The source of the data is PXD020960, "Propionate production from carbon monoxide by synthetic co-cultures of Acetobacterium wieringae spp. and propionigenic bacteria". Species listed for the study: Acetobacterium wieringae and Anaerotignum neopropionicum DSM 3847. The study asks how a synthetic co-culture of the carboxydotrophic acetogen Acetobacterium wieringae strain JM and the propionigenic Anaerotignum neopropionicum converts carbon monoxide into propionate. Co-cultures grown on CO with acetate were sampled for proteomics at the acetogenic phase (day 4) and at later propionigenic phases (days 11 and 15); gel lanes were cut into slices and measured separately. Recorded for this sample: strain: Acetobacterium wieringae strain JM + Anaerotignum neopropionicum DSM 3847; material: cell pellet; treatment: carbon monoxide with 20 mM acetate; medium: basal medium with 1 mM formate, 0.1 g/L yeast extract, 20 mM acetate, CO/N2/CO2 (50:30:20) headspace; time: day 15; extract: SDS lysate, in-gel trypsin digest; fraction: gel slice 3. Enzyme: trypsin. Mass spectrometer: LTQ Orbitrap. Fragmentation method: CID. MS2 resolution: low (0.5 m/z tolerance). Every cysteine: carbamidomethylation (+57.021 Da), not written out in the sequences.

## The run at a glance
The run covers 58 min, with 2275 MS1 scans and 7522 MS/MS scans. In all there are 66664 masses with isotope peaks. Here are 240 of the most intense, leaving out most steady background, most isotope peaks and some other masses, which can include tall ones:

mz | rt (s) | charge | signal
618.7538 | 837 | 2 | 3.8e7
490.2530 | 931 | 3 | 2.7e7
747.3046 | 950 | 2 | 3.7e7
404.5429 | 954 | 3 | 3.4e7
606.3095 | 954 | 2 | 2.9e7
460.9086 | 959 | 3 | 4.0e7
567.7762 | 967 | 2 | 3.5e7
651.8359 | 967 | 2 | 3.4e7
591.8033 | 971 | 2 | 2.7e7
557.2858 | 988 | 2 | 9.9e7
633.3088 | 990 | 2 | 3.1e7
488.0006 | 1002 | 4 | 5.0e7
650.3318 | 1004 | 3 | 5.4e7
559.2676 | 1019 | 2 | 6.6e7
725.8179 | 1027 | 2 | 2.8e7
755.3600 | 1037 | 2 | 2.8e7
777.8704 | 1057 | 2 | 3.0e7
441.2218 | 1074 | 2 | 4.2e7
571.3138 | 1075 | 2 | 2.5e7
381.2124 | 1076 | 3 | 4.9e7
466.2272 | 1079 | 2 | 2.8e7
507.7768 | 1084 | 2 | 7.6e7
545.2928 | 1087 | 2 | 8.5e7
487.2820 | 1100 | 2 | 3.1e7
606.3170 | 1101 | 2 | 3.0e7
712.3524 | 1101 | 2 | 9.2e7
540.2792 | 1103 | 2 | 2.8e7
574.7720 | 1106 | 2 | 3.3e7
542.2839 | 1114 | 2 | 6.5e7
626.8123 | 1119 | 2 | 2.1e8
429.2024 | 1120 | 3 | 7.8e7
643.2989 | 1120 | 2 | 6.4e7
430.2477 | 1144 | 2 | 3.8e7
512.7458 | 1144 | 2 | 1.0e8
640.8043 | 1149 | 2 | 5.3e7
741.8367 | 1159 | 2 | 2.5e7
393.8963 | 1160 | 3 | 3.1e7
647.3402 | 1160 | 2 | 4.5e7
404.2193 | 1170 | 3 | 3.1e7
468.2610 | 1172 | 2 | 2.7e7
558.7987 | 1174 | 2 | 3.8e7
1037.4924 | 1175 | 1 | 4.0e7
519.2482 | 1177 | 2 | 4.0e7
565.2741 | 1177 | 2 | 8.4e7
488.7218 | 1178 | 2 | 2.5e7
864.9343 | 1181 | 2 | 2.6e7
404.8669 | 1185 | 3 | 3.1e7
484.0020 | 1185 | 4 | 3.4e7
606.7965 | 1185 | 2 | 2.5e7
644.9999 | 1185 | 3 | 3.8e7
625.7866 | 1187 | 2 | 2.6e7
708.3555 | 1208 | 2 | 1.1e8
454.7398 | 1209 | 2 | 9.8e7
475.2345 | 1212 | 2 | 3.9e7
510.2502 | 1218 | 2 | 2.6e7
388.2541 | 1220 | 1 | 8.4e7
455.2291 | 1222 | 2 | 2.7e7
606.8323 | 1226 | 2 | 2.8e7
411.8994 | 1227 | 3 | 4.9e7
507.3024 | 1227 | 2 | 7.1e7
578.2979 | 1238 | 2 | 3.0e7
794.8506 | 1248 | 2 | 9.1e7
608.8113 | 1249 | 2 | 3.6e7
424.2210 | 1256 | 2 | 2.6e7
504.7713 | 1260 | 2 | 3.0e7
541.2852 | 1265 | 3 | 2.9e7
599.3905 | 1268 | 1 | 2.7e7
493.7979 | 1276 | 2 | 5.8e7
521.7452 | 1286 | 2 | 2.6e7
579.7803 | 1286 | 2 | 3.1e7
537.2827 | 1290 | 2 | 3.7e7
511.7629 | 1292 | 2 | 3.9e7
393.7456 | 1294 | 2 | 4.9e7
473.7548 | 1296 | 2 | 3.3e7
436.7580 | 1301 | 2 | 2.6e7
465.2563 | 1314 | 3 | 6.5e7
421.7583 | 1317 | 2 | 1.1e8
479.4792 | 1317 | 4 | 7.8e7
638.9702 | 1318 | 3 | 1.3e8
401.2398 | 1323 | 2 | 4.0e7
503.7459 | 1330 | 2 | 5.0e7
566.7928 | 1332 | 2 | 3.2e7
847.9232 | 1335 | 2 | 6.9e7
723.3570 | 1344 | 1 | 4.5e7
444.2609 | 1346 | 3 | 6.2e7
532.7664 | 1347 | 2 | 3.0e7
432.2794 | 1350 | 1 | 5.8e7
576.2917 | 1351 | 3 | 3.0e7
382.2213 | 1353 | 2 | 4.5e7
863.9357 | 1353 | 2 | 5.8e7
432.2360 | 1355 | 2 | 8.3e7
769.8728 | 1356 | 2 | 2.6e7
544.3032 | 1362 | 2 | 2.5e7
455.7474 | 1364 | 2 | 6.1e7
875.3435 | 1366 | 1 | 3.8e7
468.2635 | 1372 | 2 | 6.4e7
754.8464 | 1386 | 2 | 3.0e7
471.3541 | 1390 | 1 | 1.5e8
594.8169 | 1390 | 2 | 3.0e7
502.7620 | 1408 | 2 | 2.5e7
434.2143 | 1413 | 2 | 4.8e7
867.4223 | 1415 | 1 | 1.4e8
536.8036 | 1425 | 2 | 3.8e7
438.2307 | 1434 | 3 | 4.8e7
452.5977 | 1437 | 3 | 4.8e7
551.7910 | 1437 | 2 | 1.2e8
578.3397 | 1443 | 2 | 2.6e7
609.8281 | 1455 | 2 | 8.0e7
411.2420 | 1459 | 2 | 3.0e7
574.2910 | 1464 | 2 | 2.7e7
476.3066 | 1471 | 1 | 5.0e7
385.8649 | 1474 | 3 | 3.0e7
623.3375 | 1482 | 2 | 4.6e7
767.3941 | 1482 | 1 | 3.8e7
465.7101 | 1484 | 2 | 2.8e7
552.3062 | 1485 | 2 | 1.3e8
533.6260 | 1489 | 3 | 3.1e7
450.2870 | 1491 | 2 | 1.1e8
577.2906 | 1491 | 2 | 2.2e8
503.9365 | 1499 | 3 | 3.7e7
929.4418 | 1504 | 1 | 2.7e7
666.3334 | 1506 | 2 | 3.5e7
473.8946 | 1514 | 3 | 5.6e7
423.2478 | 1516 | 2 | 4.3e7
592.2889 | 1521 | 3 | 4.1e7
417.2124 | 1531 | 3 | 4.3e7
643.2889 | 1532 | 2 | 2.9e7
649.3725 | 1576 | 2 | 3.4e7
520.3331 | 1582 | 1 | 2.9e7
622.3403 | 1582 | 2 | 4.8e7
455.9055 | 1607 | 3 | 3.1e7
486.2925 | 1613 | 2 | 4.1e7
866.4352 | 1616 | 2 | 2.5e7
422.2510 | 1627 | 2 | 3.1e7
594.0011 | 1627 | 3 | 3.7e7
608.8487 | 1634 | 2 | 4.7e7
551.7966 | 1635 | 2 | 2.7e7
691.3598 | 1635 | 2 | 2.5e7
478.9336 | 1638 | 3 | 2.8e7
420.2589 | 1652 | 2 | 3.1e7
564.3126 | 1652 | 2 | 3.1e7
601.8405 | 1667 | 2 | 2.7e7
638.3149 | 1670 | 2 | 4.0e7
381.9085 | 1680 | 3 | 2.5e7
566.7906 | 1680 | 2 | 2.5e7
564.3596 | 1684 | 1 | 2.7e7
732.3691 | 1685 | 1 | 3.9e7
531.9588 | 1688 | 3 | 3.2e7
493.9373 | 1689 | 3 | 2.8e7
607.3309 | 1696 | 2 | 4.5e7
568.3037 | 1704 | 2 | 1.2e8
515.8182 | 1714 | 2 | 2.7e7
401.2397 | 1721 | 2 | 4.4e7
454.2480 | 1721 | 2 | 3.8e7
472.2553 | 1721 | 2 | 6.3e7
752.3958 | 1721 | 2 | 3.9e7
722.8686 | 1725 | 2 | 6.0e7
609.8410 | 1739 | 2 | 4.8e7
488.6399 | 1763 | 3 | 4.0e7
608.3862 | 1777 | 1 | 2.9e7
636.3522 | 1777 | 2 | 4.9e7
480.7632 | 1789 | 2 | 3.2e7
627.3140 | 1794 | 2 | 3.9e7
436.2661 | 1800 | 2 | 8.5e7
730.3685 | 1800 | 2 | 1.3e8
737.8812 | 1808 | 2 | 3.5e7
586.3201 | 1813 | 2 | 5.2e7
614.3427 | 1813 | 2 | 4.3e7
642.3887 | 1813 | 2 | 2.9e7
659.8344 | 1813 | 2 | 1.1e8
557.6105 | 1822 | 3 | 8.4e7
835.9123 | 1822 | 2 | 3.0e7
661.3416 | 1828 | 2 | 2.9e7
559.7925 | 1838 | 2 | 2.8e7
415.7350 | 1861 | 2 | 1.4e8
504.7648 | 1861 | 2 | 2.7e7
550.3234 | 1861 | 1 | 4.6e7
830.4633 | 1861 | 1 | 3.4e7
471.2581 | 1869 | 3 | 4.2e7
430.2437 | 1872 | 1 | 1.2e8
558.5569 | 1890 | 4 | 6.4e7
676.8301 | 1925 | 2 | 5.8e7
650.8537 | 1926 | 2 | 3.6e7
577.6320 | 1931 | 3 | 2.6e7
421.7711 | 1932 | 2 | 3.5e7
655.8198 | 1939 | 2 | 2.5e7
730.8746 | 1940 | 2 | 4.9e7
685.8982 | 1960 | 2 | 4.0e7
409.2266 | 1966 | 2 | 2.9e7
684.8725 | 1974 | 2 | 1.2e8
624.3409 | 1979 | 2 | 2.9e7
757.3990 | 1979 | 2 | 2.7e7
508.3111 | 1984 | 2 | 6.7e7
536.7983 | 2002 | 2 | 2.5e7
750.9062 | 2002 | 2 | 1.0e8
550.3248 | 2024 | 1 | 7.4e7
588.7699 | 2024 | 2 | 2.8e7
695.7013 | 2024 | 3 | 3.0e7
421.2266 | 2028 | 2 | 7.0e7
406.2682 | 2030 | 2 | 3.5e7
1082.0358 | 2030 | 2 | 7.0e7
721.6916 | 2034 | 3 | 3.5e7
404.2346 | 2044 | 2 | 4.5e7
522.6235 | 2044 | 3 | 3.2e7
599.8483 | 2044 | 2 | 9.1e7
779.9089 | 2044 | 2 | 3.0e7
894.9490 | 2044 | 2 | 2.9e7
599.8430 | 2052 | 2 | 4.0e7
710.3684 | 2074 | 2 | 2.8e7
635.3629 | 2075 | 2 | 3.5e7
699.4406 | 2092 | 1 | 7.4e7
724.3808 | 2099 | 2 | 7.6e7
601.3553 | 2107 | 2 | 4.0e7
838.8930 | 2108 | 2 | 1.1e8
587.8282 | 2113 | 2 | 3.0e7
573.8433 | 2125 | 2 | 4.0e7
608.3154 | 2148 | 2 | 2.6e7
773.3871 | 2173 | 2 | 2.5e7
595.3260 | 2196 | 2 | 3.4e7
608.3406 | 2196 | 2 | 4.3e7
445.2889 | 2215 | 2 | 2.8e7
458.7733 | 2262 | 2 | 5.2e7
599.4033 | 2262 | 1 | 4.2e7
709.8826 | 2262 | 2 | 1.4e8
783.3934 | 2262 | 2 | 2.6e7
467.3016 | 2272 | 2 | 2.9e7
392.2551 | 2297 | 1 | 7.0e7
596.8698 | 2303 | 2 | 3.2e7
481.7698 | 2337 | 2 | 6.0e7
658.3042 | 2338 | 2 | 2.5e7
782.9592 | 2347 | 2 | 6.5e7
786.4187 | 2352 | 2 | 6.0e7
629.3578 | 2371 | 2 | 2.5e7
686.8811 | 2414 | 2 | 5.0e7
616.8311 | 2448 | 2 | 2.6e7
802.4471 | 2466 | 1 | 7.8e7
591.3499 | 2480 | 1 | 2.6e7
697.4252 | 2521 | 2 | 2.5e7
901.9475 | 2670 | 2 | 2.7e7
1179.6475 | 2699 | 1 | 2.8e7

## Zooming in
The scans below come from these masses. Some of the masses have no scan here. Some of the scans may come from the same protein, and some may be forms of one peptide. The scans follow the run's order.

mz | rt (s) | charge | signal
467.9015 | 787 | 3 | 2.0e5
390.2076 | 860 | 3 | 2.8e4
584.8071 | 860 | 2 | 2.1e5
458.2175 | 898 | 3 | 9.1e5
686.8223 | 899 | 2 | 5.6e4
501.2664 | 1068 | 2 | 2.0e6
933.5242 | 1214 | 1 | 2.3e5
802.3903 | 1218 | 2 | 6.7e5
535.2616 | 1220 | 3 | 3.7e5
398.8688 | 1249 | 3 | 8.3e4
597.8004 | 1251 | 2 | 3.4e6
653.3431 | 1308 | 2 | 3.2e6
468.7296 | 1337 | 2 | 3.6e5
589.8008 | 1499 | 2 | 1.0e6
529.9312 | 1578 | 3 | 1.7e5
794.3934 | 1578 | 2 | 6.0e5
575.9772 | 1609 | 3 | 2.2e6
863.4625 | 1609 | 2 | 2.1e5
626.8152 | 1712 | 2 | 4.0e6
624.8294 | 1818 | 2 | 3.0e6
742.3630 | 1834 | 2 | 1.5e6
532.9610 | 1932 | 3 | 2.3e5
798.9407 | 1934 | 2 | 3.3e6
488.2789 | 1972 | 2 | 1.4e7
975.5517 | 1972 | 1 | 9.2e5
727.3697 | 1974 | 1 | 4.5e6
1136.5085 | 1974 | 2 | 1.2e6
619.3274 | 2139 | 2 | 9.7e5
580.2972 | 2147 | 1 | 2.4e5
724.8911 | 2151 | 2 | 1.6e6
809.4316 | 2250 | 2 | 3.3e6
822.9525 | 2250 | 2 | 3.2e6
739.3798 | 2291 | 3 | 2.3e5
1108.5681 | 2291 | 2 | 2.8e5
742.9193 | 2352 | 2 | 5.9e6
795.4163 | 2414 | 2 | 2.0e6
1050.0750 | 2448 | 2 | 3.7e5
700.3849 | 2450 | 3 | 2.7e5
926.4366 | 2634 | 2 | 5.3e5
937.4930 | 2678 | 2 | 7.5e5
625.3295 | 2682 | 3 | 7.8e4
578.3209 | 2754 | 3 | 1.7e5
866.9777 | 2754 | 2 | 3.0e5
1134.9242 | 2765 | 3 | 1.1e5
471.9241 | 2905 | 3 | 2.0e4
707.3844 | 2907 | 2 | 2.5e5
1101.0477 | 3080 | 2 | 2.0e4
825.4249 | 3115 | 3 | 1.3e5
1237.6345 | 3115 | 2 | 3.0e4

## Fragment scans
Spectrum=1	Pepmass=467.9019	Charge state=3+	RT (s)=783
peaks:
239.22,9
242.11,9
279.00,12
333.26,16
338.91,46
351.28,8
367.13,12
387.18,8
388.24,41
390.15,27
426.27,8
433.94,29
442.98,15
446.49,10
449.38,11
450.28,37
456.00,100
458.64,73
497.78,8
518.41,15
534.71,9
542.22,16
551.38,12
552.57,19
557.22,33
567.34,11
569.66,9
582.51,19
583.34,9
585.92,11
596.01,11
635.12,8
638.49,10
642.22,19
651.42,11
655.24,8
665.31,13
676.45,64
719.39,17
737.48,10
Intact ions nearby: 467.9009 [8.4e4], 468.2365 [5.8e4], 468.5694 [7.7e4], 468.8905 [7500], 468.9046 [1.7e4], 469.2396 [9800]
Fragment annotation: 239.22 -> b2 | 333.26 -> y6²⁺ | 367.13 -> b3 | 390.15 -> y4 | 426.27 -> y8²⁺ | 442.98 -> b8²⁺ | 518.41 -> y5 or y10²⁺ | 551.38 -> b5 | 557.22 -> b10²⁺ | 582.51 -> y11²⁺ | 585.92 -> b11²⁺ | 638.49 -> b6 | 665.31 -> y6 | 737.48 -> b7
Top candidate: THQLASVM[Oxidation]QTGGR
Reliability: firm
From: Type IV pilus twitching motility protein PilT (FXB42_03755, A0A5D0WU47, Acetobacterium wieringae)

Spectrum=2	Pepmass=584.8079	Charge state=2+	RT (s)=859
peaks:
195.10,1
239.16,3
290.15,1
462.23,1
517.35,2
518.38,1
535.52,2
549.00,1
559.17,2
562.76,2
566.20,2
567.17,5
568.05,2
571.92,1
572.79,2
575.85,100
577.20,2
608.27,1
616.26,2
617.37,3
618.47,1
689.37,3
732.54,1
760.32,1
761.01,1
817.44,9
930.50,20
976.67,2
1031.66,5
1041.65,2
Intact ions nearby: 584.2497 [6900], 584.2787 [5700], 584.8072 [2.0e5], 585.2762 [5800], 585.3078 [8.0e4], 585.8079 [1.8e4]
Fragment annotation: 239.16 -> b2 | 290.15 -> y2 | 462.23 -> b5-H2O | 575.85 -> prec-H2O²⁺ | 689.37 -> y6 | 817.44 -> y8 | 930.50 -> y9 | 1031.66 -> y10
Top candidate: HTIGAANTIDR
Reliability: firm
From: Type IV pilus twitching motility protein PilT (FXB42_03755, A0A5D0WU47, Acetobacterium wieringae)

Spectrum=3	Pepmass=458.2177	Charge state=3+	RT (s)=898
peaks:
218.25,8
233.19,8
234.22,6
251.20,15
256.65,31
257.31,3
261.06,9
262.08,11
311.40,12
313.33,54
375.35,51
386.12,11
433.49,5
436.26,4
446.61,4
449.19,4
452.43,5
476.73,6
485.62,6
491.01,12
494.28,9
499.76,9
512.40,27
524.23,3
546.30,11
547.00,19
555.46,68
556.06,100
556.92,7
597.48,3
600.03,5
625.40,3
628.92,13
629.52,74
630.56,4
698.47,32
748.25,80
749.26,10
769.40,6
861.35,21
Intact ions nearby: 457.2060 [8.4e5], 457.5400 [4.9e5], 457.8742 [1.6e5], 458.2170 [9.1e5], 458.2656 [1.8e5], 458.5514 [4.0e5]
Fragment annotation: 256.65 -> y4²⁺ | 262.08 -> y2 | 313.33 -> y5²⁺ | 375.35 -> y3 | 386.12 -> b3 | 452.43 -> prec-H2O³⁺ | 494.28 -> y8²⁺ or y4-H2O | 499.76 -> b8²⁺ | 512.40 -> y4 | 546.30 -> b4 | 556.06 -> b9²⁺ | 625.40 -> y5 | 748.25 -> b6 | 749.26 -> b6 13C | 861.35 -> b7
Top candidate: RNDCSDIHLSR
Reliability: firm
From: Type IV pilus twitching motility protein PilT (FXB42_03755, A0A5D0WU47, Acetobacterium wieringae)

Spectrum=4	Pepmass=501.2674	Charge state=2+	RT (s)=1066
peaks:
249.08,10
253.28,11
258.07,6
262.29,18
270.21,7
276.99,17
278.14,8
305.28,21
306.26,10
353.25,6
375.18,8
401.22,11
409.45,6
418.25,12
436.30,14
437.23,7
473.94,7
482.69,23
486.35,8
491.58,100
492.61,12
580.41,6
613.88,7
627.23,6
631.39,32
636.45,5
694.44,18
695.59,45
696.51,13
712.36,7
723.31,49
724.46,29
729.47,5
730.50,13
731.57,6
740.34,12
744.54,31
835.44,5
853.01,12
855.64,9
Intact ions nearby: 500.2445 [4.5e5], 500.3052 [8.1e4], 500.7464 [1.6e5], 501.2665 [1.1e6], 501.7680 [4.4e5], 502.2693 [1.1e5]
Fragment annotation: 258.07 -> b3 | 262.29 -> y2 | 353.25 -> b4-H2O | 375.18 -> y3 | 486.35 -> y4-NH3 | 627.23 -> b6 | 631.39 -> y5 | 740.34 -> b7 | 744.54 -> y6 | 855.64 -> b8
Top candidate: AGELQQIDK
Reliability: firm
From: DegV domain-containing protein (ACWI_26190, A0A1F2PF42, Acetobacterium wieringae)

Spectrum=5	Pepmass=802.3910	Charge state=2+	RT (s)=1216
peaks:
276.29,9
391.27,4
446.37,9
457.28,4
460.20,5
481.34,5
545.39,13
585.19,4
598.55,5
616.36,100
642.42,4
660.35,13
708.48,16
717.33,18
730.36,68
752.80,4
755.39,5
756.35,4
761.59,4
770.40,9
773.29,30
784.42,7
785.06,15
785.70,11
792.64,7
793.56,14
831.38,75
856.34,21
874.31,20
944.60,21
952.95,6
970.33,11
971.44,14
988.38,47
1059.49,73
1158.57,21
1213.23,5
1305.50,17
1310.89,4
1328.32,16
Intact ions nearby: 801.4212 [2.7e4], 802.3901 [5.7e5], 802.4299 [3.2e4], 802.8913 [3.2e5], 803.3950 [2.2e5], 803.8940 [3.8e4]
Fragment annotation: 276.29 -> y2 | 391.27 -> y3 | 446.37 -> b4 | 545.39 -> b5 | 616.36 -> y5 | 642.42 -> b6-H2O | 660.35 -> b6 | 708.48 -> y12-H2O²⁺ | 717.33 -> y12²⁺ | 730.36 -> y6 | 752.80 -> y13²⁺ | 755.39 -> b7-H2O | 773.29 -> b7 | 793.56 -> prec-H2O²⁺ | 831.38 -> y7 | 856.34 -> b8-H2O | 874.31 -> b8 | 944.60 -> y8 | 970.33 -> b9-H2O | 971.44 -> b9-NH3 | 988.38 -> b9 | 1059.49 -> y9 | 1158.57 -> y10 | 1305.50 -> y11
Top candidate: VAQM[Oxidation]VDITNPQDTR
Reliability: firm
From: 3-aminobutyryl-CoA ammonia lyase (kal_1, A0A136WGP9, Anaerotignum neopropionicum)

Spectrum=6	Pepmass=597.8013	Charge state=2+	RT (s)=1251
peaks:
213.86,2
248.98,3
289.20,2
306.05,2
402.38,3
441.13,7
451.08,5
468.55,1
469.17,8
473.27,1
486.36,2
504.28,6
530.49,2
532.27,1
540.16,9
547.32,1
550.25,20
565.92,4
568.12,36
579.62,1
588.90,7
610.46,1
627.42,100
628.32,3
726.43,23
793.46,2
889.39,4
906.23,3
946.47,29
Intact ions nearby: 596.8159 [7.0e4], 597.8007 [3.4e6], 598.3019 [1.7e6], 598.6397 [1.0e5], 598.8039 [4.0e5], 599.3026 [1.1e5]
Fragment annotation: 248.98 -> b2 | 289.20 -> y2 | 402.38 -> y3 | 441.13 -> a4 | 451.08 -> b4-H2O | 469.17 -> b4 | 473.27 -> y4 | 540.16 -> a5 | 550.25 -> b5-H2O | 568.12 -> b5 | 588.90 -> prec-H2O²⁺ | 627.42 -> y6 | 628.32 -> y6 13C | 726.43 -> y7 | 906.23 -> b9 | 946.47 -> y9
Top candidate: TM[Oxidation]GYVPGAINR
Reliability: firm
From: Large ribosomal subunit protein bL25 (rplY, A0A5D0WQZ6, Acetobacterium wieringae)

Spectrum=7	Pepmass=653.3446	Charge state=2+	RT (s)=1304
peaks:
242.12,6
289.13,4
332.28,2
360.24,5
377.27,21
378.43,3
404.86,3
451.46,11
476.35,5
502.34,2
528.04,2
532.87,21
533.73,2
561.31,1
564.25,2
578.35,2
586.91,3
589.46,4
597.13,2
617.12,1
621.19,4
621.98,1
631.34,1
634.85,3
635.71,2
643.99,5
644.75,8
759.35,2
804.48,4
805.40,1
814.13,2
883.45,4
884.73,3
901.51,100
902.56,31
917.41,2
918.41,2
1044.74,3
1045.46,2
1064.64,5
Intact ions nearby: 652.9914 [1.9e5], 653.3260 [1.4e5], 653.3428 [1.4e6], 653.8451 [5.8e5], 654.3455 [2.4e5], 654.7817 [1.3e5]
Fragment annotation: 242.12 -> b3 | 332.28 -> y3 | 377.27 -> a4 | 451.46 -> y9²⁺ | 476.35 -> y5 | 502.34 -> b5 | 532.87 -> y10²⁺ | 804.48 -> y8 | 805.40 -> y8 13C | 883.45 -> y9-H2O | 901.51 -> y9 | 902.56 -> y9 13C | 1064.64 -> y10
Top candidate: LGAYPSQLSGGQK
Reliability: firm
From: Methionine import ATP-binding protein MetN (metN_1, A0A136WHD5, Anaerotignum neopropionicum)

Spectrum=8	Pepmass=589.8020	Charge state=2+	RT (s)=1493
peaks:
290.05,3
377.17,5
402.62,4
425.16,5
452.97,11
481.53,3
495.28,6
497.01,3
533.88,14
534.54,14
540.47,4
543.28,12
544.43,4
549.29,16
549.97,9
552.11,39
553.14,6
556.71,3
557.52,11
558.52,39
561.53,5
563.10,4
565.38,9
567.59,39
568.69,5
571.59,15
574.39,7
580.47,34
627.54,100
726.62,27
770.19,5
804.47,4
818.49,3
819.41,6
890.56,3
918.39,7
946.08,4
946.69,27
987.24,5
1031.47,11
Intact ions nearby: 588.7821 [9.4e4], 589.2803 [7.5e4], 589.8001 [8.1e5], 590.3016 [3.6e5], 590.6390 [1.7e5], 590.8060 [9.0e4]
Against scan 6, this peptide measures about 16.00 Da lighter. The peaks in common include that scan's y6, y7 and y9. Shifted by that mass: scan 6's b9 to 890.56.
Fragment annotation: 580.47 -> prec-H2O²⁺ | 627.54 -> y6 | 726.62 -> y7 | 890.56 -> b9 | 946.69 -> y9
Top candidate: TMGYVPGAINR
Reliability: firm
From: Large ribosomal subunit protein bL25 (rplY, A0A5D0WQZ6, Acetobacterium wieringae)

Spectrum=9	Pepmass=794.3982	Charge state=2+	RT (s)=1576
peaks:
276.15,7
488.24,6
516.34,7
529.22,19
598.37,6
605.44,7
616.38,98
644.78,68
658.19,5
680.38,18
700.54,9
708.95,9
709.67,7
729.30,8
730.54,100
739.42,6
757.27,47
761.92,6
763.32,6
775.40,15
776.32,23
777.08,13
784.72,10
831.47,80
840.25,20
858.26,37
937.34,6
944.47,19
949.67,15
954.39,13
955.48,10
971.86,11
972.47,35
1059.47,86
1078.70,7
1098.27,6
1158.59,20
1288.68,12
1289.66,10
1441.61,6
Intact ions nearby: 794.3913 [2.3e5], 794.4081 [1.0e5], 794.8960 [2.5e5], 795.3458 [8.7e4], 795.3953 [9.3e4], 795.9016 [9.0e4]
Relative to scan 5, the neutral mass is about 15.99 Da lighter. Shared peaks include scan 5's y2, y5, y6, y7, y8, y9 and y10. Shifted by that mass, divided by the ion's charge: scan 5's b5 to 529.22, b7 to 757.27, b8 to 858.26, b9 to 972.47, y12²⁺ to 709.67.
Fragment annotation: 276.15 -> y2 | 529.22 -> b5 | 598.37 -> y5-H2O | 616.38 -> y5 | 700.54 -> y12-H2O²⁺ | 709.67 -> y12²⁺ | 729.30 -> a7 | 730.54 -> y6 | 739.42 -> b7-H2O | 757.27 -> b7 | 831.47 -> y7 | 840.25 -> b8-H2O | 858.26 -> b8 | 944.47 -> y8 | 954.39 -> b9-H2O | 972.47 -> b9 | 1059.47 -> y9 | 1158.59 -> y10
Top candidate: VAQMVDITNPQDTR
Reliability: firm
From: 3-aminobutyryl-CoA ammonia lyase (kal_1, A0A136WGP9, Anaerotignum neopropionicum)

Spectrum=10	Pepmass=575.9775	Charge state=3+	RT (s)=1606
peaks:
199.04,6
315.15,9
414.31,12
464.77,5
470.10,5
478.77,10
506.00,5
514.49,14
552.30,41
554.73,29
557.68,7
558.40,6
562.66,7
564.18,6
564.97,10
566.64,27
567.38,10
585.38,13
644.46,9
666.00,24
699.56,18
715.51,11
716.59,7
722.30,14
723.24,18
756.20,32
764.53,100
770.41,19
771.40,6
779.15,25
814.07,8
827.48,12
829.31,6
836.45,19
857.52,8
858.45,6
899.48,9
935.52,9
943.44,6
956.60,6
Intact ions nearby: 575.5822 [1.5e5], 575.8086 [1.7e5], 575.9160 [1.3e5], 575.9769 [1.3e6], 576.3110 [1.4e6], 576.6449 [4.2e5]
Fragment annotation: 199.04 -> b2 | 414.31 -> b7²⁺ | 478.77 -> b8²⁺ | 514.49 -> b9²⁺ | 552.30 -> b5-H2O | 567.38 -> y5-H2O | 585.38 -> y5 | 699.56 -> y6 | 764.53 -> y13²⁺ | 770.41 -> y7 | 771.40 -> y7 13C | 814.07 -> y14²⁺ | 827.48 -> b7 | 899.48 -> y8 | 956.60 -> b8
Top candidate: VVNKEWAEANPEVLK
Reliability: firm
From: ABC transporter substrate-binding protein (FXB42_08415, A0A5D0WQ83, Acetobacterium wieringae)

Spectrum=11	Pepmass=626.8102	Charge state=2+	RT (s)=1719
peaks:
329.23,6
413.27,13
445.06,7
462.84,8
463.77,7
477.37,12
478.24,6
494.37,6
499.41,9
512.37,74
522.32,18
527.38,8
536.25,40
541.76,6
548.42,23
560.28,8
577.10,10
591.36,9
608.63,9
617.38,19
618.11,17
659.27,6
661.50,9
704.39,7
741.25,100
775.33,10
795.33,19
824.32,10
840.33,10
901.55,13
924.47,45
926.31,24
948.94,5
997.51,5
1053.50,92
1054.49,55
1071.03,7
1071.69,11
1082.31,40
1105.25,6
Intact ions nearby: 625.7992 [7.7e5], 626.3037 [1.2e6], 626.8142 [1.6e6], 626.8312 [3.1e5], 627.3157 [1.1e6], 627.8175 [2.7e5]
Fragment annotation: 329.23 -> y2 | 413.27 -> b5 | 462.84 -> b10²⁺ | 494.37 -> b6-H2O | 512.37 -> b6 | 536.25 -> b11²⁺ | 541.76 -> y10²⁺ | 591.36 -> b7-H2O or y11²⁺ | 618.11 -> prec-H2O²⁺ | 741.25 -> y6 | 795.33 -> b9 | 840.33 -> y7 | 924.47 -> b10 | 1053.50 -> b11-H2O | 1054.49 -> b11-H2O 13C | 1071.69 -> b11 | 1082.31 -> y10
Top candidate: AVGGKVPGEEFY
Reliability: good
From: ABC transporter substrate-binding protein (FXB42_08415, A0A5D0WQ83, Acetobacterium wieringae)

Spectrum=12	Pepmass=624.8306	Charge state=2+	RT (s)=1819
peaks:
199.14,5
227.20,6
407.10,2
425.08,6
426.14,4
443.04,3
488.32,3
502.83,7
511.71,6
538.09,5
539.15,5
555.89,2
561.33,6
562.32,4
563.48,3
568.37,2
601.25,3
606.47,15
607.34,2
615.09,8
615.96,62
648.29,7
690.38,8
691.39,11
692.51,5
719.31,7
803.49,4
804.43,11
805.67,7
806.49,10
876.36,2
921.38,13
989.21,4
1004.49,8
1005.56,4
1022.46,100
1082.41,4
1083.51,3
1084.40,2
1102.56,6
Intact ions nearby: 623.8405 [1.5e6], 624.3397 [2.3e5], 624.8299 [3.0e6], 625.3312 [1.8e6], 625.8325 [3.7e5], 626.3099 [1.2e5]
Fragment annotation: 199.14 -> a2 | 227.20 -> b2 | 488.32 -> y4 | 511.71 -> y9²⁺ | 568.37 -> y10²⁺ | 601.25 -> b6 | 615.96 -> prec-H2O²⁺ | 648.29 -> y5 | 719.31 -> y6 | 806.49 -> y7 | 876.36 -> b8 | 921.38 -> y8 | 1004.49 -> y9-H2O | 1005.56 -> y9-H2O 13C | 1022.46 -> y9 | 1102.56 -> b10
Top candidate: IITDSACDILK
Reliability: firm
From: DegV domain-containing protein (ACWI_26190, A0A1F2PF42, Acetobacterium wieringae)

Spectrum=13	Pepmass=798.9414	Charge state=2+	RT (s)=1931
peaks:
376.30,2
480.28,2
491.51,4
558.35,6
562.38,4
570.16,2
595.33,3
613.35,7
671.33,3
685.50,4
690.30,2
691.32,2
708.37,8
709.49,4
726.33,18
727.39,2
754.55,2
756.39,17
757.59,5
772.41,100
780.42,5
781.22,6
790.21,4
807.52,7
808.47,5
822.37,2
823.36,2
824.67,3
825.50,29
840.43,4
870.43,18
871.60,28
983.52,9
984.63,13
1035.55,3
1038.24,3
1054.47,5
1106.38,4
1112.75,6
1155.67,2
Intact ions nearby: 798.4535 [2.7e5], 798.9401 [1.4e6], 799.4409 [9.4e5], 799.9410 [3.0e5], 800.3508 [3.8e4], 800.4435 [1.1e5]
Fragment annotation: 376.30 -> y4 | 562.38 -> y6 | 595.33 -> b6-H2O | 613.35 -> b6 | 708.37 -> b7-H2O | 726.33 -> b7 | 727.39 -> b7 13C | 754.55 -> y8-H2O | 772.41 -> y8 | 807.52 -> b8-H2O | 825.50 -> b8 | 871.60 -> y9 | 984.63 -> y10 | 1035.55 -> b10 | 1112.75 -> y11
Top candidate: GVVTQQLVPLADGSGR
Reliability: firm
From: Type IV pilus twitching motility protein PilT (FXB42_03755, A0A5D0WU47, Acetobacterium wieringae)

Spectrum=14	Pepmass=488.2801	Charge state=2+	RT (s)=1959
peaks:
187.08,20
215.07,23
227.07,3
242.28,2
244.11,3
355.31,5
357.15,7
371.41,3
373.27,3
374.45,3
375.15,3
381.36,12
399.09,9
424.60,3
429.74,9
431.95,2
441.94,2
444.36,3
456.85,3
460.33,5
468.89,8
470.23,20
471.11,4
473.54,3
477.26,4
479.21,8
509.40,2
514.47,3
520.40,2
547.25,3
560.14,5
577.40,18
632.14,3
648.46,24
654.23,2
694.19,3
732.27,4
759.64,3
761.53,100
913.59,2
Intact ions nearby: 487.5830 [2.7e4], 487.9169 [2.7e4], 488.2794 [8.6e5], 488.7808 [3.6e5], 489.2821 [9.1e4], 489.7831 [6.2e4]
Fragment annotation: 187.08 -> a2 | 215.07 -> b2 | 227.07 -> y2-NH3 | 244.11 -> y2 | 355.31 -> y3-H2O | 373.27 -> y3 | 381.36 -> y7²⁺ or b4-H2O | 399.09 -> b4 | 520.40 -> y4 | 577.40 -> y5 | 648.46 -> y6 | 732.27 -> b7 | 761.53 -> y7
Top candidate: TILAGFEPK
Reliability: firm
From: ABC transporter substrate-binding protein (FXB42_08415, A0A5D0WQ83, Acetobacterium wieringae)

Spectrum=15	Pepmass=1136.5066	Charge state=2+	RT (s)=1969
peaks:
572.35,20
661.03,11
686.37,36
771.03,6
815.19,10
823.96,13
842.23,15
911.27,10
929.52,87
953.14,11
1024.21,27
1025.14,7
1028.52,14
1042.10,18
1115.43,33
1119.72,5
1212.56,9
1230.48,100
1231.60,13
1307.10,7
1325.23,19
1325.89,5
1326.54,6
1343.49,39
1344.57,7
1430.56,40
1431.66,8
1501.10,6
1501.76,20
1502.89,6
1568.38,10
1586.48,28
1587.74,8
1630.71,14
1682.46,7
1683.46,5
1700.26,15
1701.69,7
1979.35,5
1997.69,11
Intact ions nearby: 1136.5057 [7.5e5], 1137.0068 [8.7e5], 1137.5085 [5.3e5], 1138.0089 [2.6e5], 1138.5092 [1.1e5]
Fragment annotation: 572.35 -> y6 | 686.37 -> y7 | 771.03 -> b6 | 815.19 -> y8 | 842.23 -> b7 | 911.27 -> b8-H2O | 929.52 -> y9 or b8 | 1024.21 -> b9-H2O | 1025.14 -> b9-H2O 13C | 1028.52 -> y10 | 1042.10 -> b9 | 1115.43 -> y11 | 1212.56 -> y12-H2O | 1230.48 -> y12 | 1231.60 -> y12 13C | 1326.54 -> y13-NH3 | 1343.49 -> y13 or b12 | 1430.56 -> y14 | 1431.66 -> y14 13C | 1501.76 -> y15 | 1502.89 -> y15 13C | 1568.38 -> b14-H2O | 1586.48 -> b14 | 1630.71 -> y16 | 1682.46 -> b15-H2O | 1997.69 -> b18
Top candidate: FMEAYEASIDSVNENPAEGAK
Reliability: firm
From: ABC transporter substrate-binding protein (FXB42_08415, A0A5D0WQ83, Acetobacterium wieringae)

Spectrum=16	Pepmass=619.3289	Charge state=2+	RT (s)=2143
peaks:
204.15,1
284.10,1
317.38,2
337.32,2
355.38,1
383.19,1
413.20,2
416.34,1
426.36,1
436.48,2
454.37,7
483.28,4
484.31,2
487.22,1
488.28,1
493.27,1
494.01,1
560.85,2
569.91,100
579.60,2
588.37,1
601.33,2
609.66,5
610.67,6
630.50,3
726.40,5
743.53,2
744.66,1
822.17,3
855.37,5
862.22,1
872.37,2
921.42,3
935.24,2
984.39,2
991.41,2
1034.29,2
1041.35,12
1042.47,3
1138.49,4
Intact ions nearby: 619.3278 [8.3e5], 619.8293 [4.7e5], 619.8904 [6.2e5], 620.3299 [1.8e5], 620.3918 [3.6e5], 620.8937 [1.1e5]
Fragment annotation: 560.85 -> y10-H2O²⁺ | 569.91 -> y10²⁺ | 726.40 -> y6 | 822.17 -> b7 | 855.37 -> y7 | 921.42 -> b8 | 984.39 -> y8 | 1034.29 -> b9 | 1041.35 -> y9 | 1042.47 -> y9 13C | 1138.49 -> y10
Top candidate: VPGEEFYVLGK
Reliability: firm
From: ABC transporter substrate-binding protein (FXB42_08415, A0A5D0WQ83, Acetobacterium wieringae)

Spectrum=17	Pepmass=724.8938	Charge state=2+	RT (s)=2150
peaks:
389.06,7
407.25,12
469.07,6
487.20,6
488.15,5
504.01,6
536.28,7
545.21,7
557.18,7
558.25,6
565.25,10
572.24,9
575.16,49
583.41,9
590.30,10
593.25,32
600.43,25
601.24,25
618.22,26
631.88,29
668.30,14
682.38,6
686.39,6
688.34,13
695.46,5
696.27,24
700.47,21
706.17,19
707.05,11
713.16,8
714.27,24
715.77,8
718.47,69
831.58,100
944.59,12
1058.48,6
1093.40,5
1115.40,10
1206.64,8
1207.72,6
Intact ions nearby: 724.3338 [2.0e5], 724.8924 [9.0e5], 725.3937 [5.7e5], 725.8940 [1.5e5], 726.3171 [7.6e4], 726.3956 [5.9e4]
Fragment annotation: 407.25 -> y9-H2O²⁺ | 487.20 -> b5-H2O | 590.30 -> a6 | 600.43 -> b6-H2O | 618.22 -> b6 | 631.88 -> y13²⁺ | 700.47 -> y8-H2O | 718.47 -> y8 | 831.58 -> y9 | 944.59 -> y10 | 1058.48 -> y11
Top candidate: SVFGNIIPSSTGAAK
Reliability: good
From: a variant or close relative of Glyceraldehyde-3-phosphate dehydrogenase (gapA_1, A0A136WDC9, Anaerotignum neopropionicum)

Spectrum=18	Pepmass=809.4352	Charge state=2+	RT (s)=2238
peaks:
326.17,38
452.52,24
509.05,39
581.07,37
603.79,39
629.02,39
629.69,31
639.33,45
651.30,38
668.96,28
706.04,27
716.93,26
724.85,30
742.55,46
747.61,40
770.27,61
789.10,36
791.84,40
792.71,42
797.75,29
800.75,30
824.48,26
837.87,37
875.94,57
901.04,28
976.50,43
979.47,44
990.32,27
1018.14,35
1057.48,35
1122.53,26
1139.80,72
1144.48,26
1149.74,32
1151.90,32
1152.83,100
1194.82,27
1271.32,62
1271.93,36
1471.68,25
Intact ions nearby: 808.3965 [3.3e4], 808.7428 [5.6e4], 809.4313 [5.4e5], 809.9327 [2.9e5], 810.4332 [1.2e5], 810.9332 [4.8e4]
Fragment annotation: 639.33 -> b7 | 770.27 -> b8 | 800.75 -> prec-H2O²⁺ | 979.47 -> y9 | 1057.48 -> b11 | 1149.74 -> y11 | 1471.68 -> b15
Top candidate: NIVAAGIMTDATLAEK
Reliability: good
From: ABC transporter substrate-binding protein (FXB42_08415, A0A5D0WQ83, Acetobacterium wieringae)

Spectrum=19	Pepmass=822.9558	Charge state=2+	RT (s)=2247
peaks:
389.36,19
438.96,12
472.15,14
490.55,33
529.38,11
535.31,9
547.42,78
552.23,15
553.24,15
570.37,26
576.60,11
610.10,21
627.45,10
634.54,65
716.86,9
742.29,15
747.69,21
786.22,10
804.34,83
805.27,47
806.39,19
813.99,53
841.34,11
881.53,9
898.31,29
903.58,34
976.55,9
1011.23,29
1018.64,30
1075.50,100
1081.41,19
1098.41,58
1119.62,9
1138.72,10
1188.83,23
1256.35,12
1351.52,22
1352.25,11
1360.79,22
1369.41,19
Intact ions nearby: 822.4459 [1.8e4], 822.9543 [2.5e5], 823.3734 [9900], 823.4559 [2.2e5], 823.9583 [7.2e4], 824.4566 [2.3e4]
Fragment annotation: 389.36 -> y3 | 490.55 -> y4 | 529.38 -> y5-H2O or y11-H2O²⁺ | 547.42 -> y5 | 552.23 -> b6-H2O | 570.37 -> b6 | 627.45 -> b7 | 634.54 -> y6 | 742.29 -> b8 | 747.69 -> y7 | 804.34 -> y8 | 805.27 -> y8 13C | 813.99 -> prec-H2O²⁺ | 841.34 -> b9 | 881.53 -> b10-NH3 | 898.31 -> b10 | 903.58 -> y9 | 1018.64 -> y10 | 1075.50 -> y11 | 1098.41 -> b12 | 1138.72 -> b13-NH3 | 1188.83 -> y12 | 1360.79 -> y14
Top candidate: NVATALGDVGLSGTITR
Reliability: firm
From: Imidazole glycerol phosphate synthase subunit HisH (hisH, A0A5D0WVW0, Acetobacterium wieringae)

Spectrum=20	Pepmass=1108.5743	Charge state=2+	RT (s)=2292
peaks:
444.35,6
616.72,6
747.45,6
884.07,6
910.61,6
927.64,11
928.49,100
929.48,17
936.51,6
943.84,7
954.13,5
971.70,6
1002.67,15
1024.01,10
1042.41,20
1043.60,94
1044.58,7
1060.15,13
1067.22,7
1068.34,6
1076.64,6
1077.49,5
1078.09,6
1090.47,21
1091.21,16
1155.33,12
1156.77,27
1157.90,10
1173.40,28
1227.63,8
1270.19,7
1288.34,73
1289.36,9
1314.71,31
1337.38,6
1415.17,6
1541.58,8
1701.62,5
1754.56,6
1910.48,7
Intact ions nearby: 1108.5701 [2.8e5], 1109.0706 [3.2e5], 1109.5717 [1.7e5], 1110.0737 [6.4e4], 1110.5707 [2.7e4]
Fragment annotation: 444.35 -> y4 | 910.61 -> y9-H2O | 928.49 -> y9 | 929.48 -> y9 13C | 1002.67 -> y19²⁺ | 1042.41 -> b10-H2O | 1043.60 -> y10 | 1044.58 -> y10 13C | 1155.33 -> b11-H2O | 1156.77 -> y11 | 1157.90 -> y11 13C | 1173.40 -> b11 | 1227.63 -> y12 | 1288.34 -> b12 | 1289.36 -> b12 13C | 1314.71 -> y13 | 1701.62 -> b16
Top candidate: VLLCDEATSALDPNTTAGVLR
Reliability: good
From: Methionine import ATP-binding protein MetN (metN_1, A0A136WHD5, Anaerotignum neopropionicum)

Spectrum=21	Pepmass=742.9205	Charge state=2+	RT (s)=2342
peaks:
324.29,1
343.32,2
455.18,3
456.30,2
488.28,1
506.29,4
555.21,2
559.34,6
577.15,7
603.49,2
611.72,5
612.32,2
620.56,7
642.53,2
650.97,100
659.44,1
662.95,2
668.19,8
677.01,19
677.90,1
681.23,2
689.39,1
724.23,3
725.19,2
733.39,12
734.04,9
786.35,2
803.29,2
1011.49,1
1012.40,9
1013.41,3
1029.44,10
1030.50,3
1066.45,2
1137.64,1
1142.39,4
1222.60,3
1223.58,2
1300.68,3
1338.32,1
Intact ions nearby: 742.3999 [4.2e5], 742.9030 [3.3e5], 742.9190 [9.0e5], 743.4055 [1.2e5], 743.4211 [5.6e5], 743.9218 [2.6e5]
Fragment annotation: 343.32 -> y3 | 650.97 -> y11²⁺ | 734.04 -> prec-H2O²⁺ | 1012.40 -> b9-NH3 | 1013.41 -> b9-NH3 13C | 1029.44 -> b9 | 1030.50 -> b9 13C | 1142.39 -> b10 | 1222.60 -> b11-NH3 | 1223.58 -> b11-NH3 13C | 1300.68 -> y11
Top candidate: AIPNCNIVFIPVK
Reliability: good
From: ABC transporter substrate-binding protein (FXB42_08415, A0A5D0WQ83, Acetobacterium wieringae)

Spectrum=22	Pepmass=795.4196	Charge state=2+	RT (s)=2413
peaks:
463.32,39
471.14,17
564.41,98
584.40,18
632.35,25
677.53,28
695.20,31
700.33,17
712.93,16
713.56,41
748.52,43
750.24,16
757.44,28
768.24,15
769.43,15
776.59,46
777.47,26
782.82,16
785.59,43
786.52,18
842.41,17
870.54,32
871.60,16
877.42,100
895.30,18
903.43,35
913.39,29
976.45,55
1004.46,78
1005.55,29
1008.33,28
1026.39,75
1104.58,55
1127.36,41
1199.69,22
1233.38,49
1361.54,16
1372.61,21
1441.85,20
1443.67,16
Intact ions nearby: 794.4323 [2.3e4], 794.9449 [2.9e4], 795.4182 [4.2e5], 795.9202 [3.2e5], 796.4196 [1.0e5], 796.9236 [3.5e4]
Fragment annotation: 463.32 -> y4 | 564.41 -> y5 | 677.53 -> y6 | 700.33 -> y13-H2O²⁺ | 713.56 -> b7 | 748.52 -> y7 | 842.41 -> b8 | 877.42 -> y8 | 895.30 -> b9-H2O | 913.39 -> b9 | 976.45 -> y9 | 1026.39 -> b10 | 1104.58 -> y10 | 1127.36 -> b11 | 1233.38 -> y11 | 1372.61 -> b13 | 1443.67 -> b14
Top candidate: TAALEQVEAITNMAK
Reliability: firm
From: UTP--glucose-1-phosphate uridylyltransferase (galU, A0ABY6HHN3, Acetobacterium wieringae)

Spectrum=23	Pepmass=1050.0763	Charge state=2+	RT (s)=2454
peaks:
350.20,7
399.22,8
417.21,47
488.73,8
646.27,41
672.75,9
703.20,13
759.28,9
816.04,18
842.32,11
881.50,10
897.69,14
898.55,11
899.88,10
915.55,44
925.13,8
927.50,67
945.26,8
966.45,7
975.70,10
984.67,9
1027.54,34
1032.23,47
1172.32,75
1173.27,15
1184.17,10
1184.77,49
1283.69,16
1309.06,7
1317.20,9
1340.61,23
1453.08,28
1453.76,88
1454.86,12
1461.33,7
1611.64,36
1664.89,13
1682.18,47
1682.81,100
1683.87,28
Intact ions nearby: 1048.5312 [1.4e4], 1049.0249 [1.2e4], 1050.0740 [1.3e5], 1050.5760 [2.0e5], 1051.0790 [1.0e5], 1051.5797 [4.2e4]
Fragment annotation: 399.22 -> y4-H2O | 417.21 -> y4 | 646.27 -> y7 | 703.20 -> b6 | 759.28 -> y8 | 816.04 -> b7 | 915.55 -> b8 | 925.13 -> b18-H2O²⁺ | 927.50 -> y10 | 984.67 -> b19²⁺ | 1027.54 -> b9-NH3 | 1172.32 -> b10 | 1173.27 -> b10 13C | 1184.77 -> y12 | 1283.69 -> y13 | 1340.61 -> b12 | 1453.76 -> b13 | 1454.86 -> b13 13C | 1611.64 -> b15 | 1664.89 -> b16-H2O | 1682.81 -> b16 | 1683.87 -> b16 13C
Top candidate: VFQVNDLVEKPAIGTAPSTL
Reliability: good
From: UTP--glucose-1-phosphate uridylyltransferase (galU, A0ABY6HHN3, Acetobacterium wieringae)

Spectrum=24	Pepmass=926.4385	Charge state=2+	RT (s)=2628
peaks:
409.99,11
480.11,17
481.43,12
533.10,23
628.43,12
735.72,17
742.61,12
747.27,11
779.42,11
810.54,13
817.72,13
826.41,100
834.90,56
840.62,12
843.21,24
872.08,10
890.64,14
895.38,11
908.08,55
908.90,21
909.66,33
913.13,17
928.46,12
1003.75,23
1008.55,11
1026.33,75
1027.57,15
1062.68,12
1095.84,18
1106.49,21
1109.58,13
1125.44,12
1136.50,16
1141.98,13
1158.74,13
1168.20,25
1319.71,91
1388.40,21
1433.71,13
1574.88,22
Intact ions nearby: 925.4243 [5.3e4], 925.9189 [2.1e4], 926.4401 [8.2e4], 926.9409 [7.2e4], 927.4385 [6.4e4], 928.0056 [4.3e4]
Fragment annotation: 533.10 -> b5 | 826.41 -> b8 | 895.38 -> y9-H2O | 913.13 -> y9 | 1026.33 -> y10 | 1125.44 -> y11 | 1319.71 -> y13
Top candidate: ATACEPPVLCGTATGSLF
Reliability: tentative
From: 3-aminobutyryl-CoA ammonia lyase (kal_1, A0A136WGP9, Anaerotignum neopropionicum), if the peptide is right

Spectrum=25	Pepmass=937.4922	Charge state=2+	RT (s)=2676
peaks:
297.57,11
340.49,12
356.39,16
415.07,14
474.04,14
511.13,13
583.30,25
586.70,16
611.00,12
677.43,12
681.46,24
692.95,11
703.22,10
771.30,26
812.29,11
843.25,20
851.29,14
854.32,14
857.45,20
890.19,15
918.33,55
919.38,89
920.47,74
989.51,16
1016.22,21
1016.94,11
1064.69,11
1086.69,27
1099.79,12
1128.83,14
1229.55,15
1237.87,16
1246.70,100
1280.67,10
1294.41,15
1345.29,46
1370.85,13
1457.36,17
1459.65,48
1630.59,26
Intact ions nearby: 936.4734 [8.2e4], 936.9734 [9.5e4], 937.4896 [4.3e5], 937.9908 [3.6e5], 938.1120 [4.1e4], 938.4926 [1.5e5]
Fragment annotation: 415.07 -> b4 | 511.13 -> b5-H2O | 583.30 -> y6-NH3 | 611.00 -> b6-NH3 | 771.30 -> b7-NH3 | 851.29 -> y15²⁺ | 918.33 -> b8-NH3 | 1086.69 -> y10 | 1229.55 -> y11-NH3 | 1246.70 -> y11 | 1345.29 -> y12 | 1459.65 -> y13 | 1630.59 -> b15
Top candidate: TALENVCFPLEISGVPK
Reliability: good
From: Methionine import ATP-binding protein MetN (metN_1, A0A136WHD5, Anaerotignum neopropionicum)

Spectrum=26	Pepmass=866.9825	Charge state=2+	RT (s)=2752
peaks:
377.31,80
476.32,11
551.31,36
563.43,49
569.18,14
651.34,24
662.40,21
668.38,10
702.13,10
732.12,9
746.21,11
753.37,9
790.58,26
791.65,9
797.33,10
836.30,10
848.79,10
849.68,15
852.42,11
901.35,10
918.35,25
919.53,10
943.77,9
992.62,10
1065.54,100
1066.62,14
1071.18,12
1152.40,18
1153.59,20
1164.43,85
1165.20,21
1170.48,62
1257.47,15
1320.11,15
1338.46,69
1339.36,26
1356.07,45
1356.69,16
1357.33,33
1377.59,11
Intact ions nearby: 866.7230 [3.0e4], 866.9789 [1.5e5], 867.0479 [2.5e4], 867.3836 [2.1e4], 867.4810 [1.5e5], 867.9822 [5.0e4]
Fragment annotation: 377.31 -> y3 | 476.32 -> y4 | 551.31 -> b5-H2O | 563.43 -> y5 | 569.18 -> b5 | 651.34 -> b6-NH3 | 662.40 -> y6 | 668.38 -> b6 | 797.33 -> b7-H2O | 901.35 -> y8-NH3 | 918.35 -> y8 | 919.53 -> y8 13C | 1065.54 -> y9 | 1066.62 -> y9 13C | 1152.40 -> b10-H2O | 1153.59 -> b10-NH3 | 1164.43 -> y10 | 1170.48 -> b10 | 1257.47 -> b11 | 1356.69 -> b12 | 1377.59 -> y12
Top candidate: ELLNVVFQQVSVTEK
Reliability: firm
From: Large ribosomal subunit protein bL25 (rplY, A0A5D0WQZ6, Acetobacterium wieringae)

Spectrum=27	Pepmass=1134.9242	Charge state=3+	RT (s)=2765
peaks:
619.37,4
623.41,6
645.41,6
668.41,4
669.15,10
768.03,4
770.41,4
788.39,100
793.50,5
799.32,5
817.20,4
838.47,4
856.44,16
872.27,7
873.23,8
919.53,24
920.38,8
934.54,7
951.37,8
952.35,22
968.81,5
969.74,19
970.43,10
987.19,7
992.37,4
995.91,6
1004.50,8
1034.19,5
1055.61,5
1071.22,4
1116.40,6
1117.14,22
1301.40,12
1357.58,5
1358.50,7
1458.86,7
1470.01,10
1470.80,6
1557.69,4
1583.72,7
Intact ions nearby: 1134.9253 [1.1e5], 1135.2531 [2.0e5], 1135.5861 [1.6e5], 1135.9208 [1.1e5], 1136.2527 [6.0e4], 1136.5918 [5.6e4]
Fragment annotation: -
Top candidate: unassigned

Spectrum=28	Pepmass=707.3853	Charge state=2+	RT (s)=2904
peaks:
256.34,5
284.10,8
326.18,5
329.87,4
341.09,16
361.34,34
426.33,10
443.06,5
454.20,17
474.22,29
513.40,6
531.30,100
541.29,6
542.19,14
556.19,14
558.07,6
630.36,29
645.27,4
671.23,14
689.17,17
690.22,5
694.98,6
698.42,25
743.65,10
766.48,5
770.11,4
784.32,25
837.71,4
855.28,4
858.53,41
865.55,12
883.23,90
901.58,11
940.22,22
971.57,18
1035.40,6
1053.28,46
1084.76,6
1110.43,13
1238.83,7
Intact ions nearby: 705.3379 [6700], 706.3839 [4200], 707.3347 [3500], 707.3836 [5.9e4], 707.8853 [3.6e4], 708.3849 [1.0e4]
Fragment annotation: 329.87 -> b3 | 361.34 -> y3 | 443.06 -> b4 | 474.22 -> y4 | 513.40 -> y5-H2O | 531.30 -> y5 | 556.19 -> b5 | 630.36 -> y6 | 671.23 -> b6 | 698.42 -> prec-H2O²⁺ | 743.65 -> y7 | 766.48 -> b7-H2O | 784.32 -> b7 | 858.53 -> y8 | 865.55 -> b8-H2O | 883.23 -> b8 | 940.22 -> b9 | 971.57 -> y9 | 1035.40 -> b10-H2O | 1053.28 -> b10 | 1084.76 -> y10 | 1110.43 -> b11
Top candidate: AEELLDLVGLGER
Reliability: firm
From: Methionine import ATP-binding protein MetN (metN_1, A0A136WHD5, Anaerotignum neopropionicum)

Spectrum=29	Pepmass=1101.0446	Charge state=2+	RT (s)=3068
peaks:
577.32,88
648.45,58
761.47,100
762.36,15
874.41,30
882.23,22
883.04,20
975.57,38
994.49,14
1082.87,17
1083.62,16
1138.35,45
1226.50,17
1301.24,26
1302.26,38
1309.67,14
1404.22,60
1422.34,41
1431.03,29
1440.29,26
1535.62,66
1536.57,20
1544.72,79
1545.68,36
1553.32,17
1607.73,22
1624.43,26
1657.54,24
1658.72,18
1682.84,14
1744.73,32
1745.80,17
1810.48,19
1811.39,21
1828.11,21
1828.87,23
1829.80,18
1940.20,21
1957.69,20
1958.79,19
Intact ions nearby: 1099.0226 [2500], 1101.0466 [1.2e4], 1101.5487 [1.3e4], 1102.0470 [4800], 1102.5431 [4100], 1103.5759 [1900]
Relative to scan 14, this peptide measures about 1225.53 Da heavier. Recurring here: scan 14's y5, y6 and y7. Moved by the same mass: scan 14's b7 to 1957.69 (b17 here).
Fragment annotation: 577.32 -> y5 | 648.45 -> y6 | 761.47 -> y7 | 762.36 -> y7 13C | 874.41 -> y8 | 882.23 -> b8-H2O | 975.57 -> y9 | 1138.35 -> y10 | 1226.50 -> b10 | 1309.67 -> b11-H2O | 1535.62 -> b13-H2O | 1536.57 -> b13-H2O 13C | 1544.72 -> y13 | 1545.68 -> y13 13C | 1607.73 -> b14-NH3 | 1657.54 -> y14 | 1658.72 -> y14 13C | 1744.73 -> y15 | 1745.80 -> y15 13C | 1957.69 -> b17 | 1958.79 -> b17 13C
Top candidate: EAQQSLNEYYTILAGFEPK
Reliability: firm
From: ABC transporter substrate-binding protein (FXB42_08415, A0A5D0WQ83, Acetobacterium wieringae)

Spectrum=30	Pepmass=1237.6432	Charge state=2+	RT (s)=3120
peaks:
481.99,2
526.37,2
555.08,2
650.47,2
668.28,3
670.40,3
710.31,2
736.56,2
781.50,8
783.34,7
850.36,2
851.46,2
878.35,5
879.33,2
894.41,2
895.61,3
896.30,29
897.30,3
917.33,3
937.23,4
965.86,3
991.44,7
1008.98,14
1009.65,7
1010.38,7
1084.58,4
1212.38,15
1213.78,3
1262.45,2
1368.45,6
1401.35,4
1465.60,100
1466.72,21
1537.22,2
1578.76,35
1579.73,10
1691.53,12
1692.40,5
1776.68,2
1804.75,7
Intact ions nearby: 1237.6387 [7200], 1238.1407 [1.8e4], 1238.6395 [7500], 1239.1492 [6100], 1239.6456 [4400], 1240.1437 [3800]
Fragment annotation: 670.40 -> b7 | 783.34 -> b8 | 850.36 -> y7 | 878.35 -> b9-H2O | 879.33 -> b9-H2O 13C | 896.30 -> b9 | 897.30 -> b9 13C | 937.23 -> y8 | 991.44 -> b10-H2O | 1009.65 -> b10 | 1084.58 -> y9 | 1212.38 -> y11 | 1262.45 -> b13 | 1368.45 -> y13 | 1465.60 -> y14 | 1466.72 -> y14 13C | 1578.76 -> y15 | 1579.73 -> y15 13C | 1691.53 -> y16 | 1692.40 -> y16 13C | 1804.75 -> y17
Top candidate: ILDAADAIILPGVGAFSDAM[Oxidation]DNLR
Reliability: good
From: Imidazole glycerol phosphate synthase subunit HisH (hisH, A0A5D0WVW0, Acetobacterium wieringae)

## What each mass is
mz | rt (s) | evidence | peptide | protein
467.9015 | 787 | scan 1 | THQLASVM[Oxidation]QTGGR | Type IV pilus twitching motility protein PilT (A0A5D0WU47)
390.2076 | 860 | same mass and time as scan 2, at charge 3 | HTIGAANTIDR | Type IV pilus twitching motility protein PilT (A0A5D0WU47)
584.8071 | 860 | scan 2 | HTIGAANTIDR | Type IV pilus twitching motility protein PilT (A0A5D0WU47)
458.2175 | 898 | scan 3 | RNDCSDIHLSR | Type IV pilus twitching motility protein PilT (A0A5D0WU47)
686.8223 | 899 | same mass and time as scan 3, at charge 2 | RNDCSDIHLSR | Type IV pilus twitching motility protein PilT (A0A5D0WU47)
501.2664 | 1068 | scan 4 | AGELQQIDK | DegV domain-containing protein (A0A1F2PF42)
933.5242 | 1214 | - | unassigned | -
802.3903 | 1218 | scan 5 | VAQM[Oxidation]VDITNPQDTR | 3-aminobutyryl-CoA ammonia lyase (A0A136WGP9)
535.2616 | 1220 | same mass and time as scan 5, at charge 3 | VAQM[Oxidation]VDITNPQDTR | 3-aminobutyryl-CoA ammonia lyase (A0A136WGP9)
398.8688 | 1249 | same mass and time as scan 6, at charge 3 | TM[Oxidation]GYVPGAINR | rplY
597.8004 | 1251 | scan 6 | TM[Oxidation]GYVPGAINR | rplY
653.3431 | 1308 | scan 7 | LGAYPSQLSGGQK | Methionine import ATP-binding protein MetN (A0A136WHD5)
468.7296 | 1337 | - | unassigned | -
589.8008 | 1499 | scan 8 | TMGYVPGAINR | rplY
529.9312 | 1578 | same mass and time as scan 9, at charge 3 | VAQMVDITNPQDTR | 3-aminobutyryl-CoA ammonia lyase (A0A136WGP9)
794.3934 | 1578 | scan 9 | VAQMVDITNPQDTR | 3-aminobutyryl-CoA ammonia lyase (A0A136WGP9)
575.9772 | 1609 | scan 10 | VVNKEWAEANPEVLK | ABC transporter substrate-binding protein (A0A5D0WQ83)
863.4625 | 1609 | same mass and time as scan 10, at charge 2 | VVNKEWAEANPEVLK | ABC transporter substrate-binding protein (A0A5D0WQ83)
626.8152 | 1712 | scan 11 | AVGGKVPGEEFY | ABC transporter substrate-binding protein (A0A5D0WQ83)
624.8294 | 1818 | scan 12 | IITDSACDILK | DegV domain-containing protein (A0A1F2PF42)
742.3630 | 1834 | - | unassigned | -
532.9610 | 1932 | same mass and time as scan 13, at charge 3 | GVVTQQLVPLADGSGR | Type IV pilus twitching motility protein PilT (A0A5D0WU47)
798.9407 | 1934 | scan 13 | GVVTQQLVPLADGSGR | Type IV pilus twitching motility protein PilT (A0A5D0WU47)
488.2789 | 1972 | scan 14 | TILAGFEPK | ABC transporter substrate-binding protein (A0A5D0WQ83)
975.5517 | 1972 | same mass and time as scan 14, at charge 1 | TILAGFEPK | ABC transporter substrate-binding protein (A0A5D0WQ83)
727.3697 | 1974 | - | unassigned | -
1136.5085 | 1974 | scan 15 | FMEAYEASIDSVNENPAEGAK | ABC transporter substrate-binding protein (A0A5D0WQ83)
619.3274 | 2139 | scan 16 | VPGEEFYVLGK | ABC transporter substrate-binding protein (A0A5D0WQ83)
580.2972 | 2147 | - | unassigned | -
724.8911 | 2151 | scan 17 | SVFGNIIPSSTGAAK | a variant or close relative of Glyceraldehyde-3-phosphate dehydrogenase (A0A136WDC9)
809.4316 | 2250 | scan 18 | NIVAAGIMTDATLAEK | ABC transporter substrate-binding protein (A0A5D0WQ83)
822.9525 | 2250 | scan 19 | NVATALGDVGLSGTITR | hisH
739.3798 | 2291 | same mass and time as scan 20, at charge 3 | VLLCDEATSALDPNTTAGVLR | Methionine import ATP-binding protein MetN (A0A136WHD5)
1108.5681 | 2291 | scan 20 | VLLCDEATSALDPNTTAGVLR | Methionine import ATP-binding protein MetN (A0A136WHD5)
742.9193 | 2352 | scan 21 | AIPNCNIVFIPVK | ABC transporter substrate-binding protein (A0A5D0WQ83)
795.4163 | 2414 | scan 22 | TAALEQVEAITNMAK | galU
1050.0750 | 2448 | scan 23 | VFQVNDLVEKPAIGTAPSTL | galU
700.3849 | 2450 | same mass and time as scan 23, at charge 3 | VFQVNDLVEKPAIGTAPSTL | galU
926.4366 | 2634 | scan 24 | ATACEPPVLCGTATGSLF (uncertain) | 3-aminobutyryl-CoA ammonia lyase (A0A136WGP9), if the peptide is right
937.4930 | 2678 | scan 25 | TALENVCFPLEISGVPK | Methionine import ATP-binding protein MetN (A0A136WHD5)
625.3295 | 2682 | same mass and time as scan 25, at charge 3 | TALENVCFPLEISGVPK | Methionine import ATP-binding protein MetN (A0A136WHD5)
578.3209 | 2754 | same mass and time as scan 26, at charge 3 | ELLNVVFQQVSVTEK | rplY
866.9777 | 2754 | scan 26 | ELLNVVFQQVSVTEK | rplY
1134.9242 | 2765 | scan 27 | unassigned | -
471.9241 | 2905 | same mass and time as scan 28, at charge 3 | AEELLDLVGLGER | Methionine import ATP-binding protein MetN (A0A136WHD5)
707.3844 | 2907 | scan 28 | AEELLDLVGLGER | Methionine import ATP-binding protein MetN (A0A136WHD5)
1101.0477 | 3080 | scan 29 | EAQQSLNEYYTILAGFEPK | ABC transporter substrate-binding protein (A0A5D0WQ83)
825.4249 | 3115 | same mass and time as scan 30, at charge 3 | ILDAADAIILPGVGAFSDAM[Oxidation]DNLR | hisH
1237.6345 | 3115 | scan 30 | ILDAADAIILPGVGAFSDAM[Oxidation]DNLR | hisH

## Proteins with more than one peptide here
- Scans 1, 2, 3 and 13: 4 peptides of Type IV pilus twitching motility protein PilT (FXB42_03755, A0A5D0WU47, Acetobacterium wieringae). These scans cover residues 12-22, 228-238, 261-276 and 298-310 of its 350 residues.
- Scans 4 and 12: 2 peptides of DegV domain-containing protein (ACWI_26190, A0A1F2PF42, Acetobacterium wieringae). These scans cover residues 5-15 and 197-205 of its 292 residues.
- Scans 6, 8 and 26: 2 peptides of Large ribosomal subunit protein bL25 (rplY, A0A5D0WQZ6, Acetobacterium wieringae). These scans cover residues 25-35 and 88-102 of its 196 residues.
- Scans 7, 20, 25 and 28: 4 peptides of Methionine import ATP-binding protein MetN (metN_1, A0A136WHD5, Anaerotignum neopropionicum). These scans cover residues 119-135, 142-167 and 182-202 of its 354 residues.
- Scans 10, 11, 14, 15, 16, 18, 21 and 29: 8 peptides of ABC transporter substrate-binding protein (FXB42_08415, A0A5D0WQ83, Acetobacterium wieringae). These scans cover residues 232-246 and 248-332 of its 332 residues.
- Scans 19 and 30: 2 peptides of Imidazole glycerol phosphate synthase subunit HisH (hisH, A0A5D0WVW0, Acetobacterium wieringae). These scans cover residues 14-30 and 34-57 of its 202 residues.
- Scans 22 and 23: 2 peptides of UTP--glucose-1-phosphate uridylyltransferase (galU, A0ABY6HHN3, Acetobacterium wieringae). These scans cover residues 84-98 and 183-202 of its 291 residues.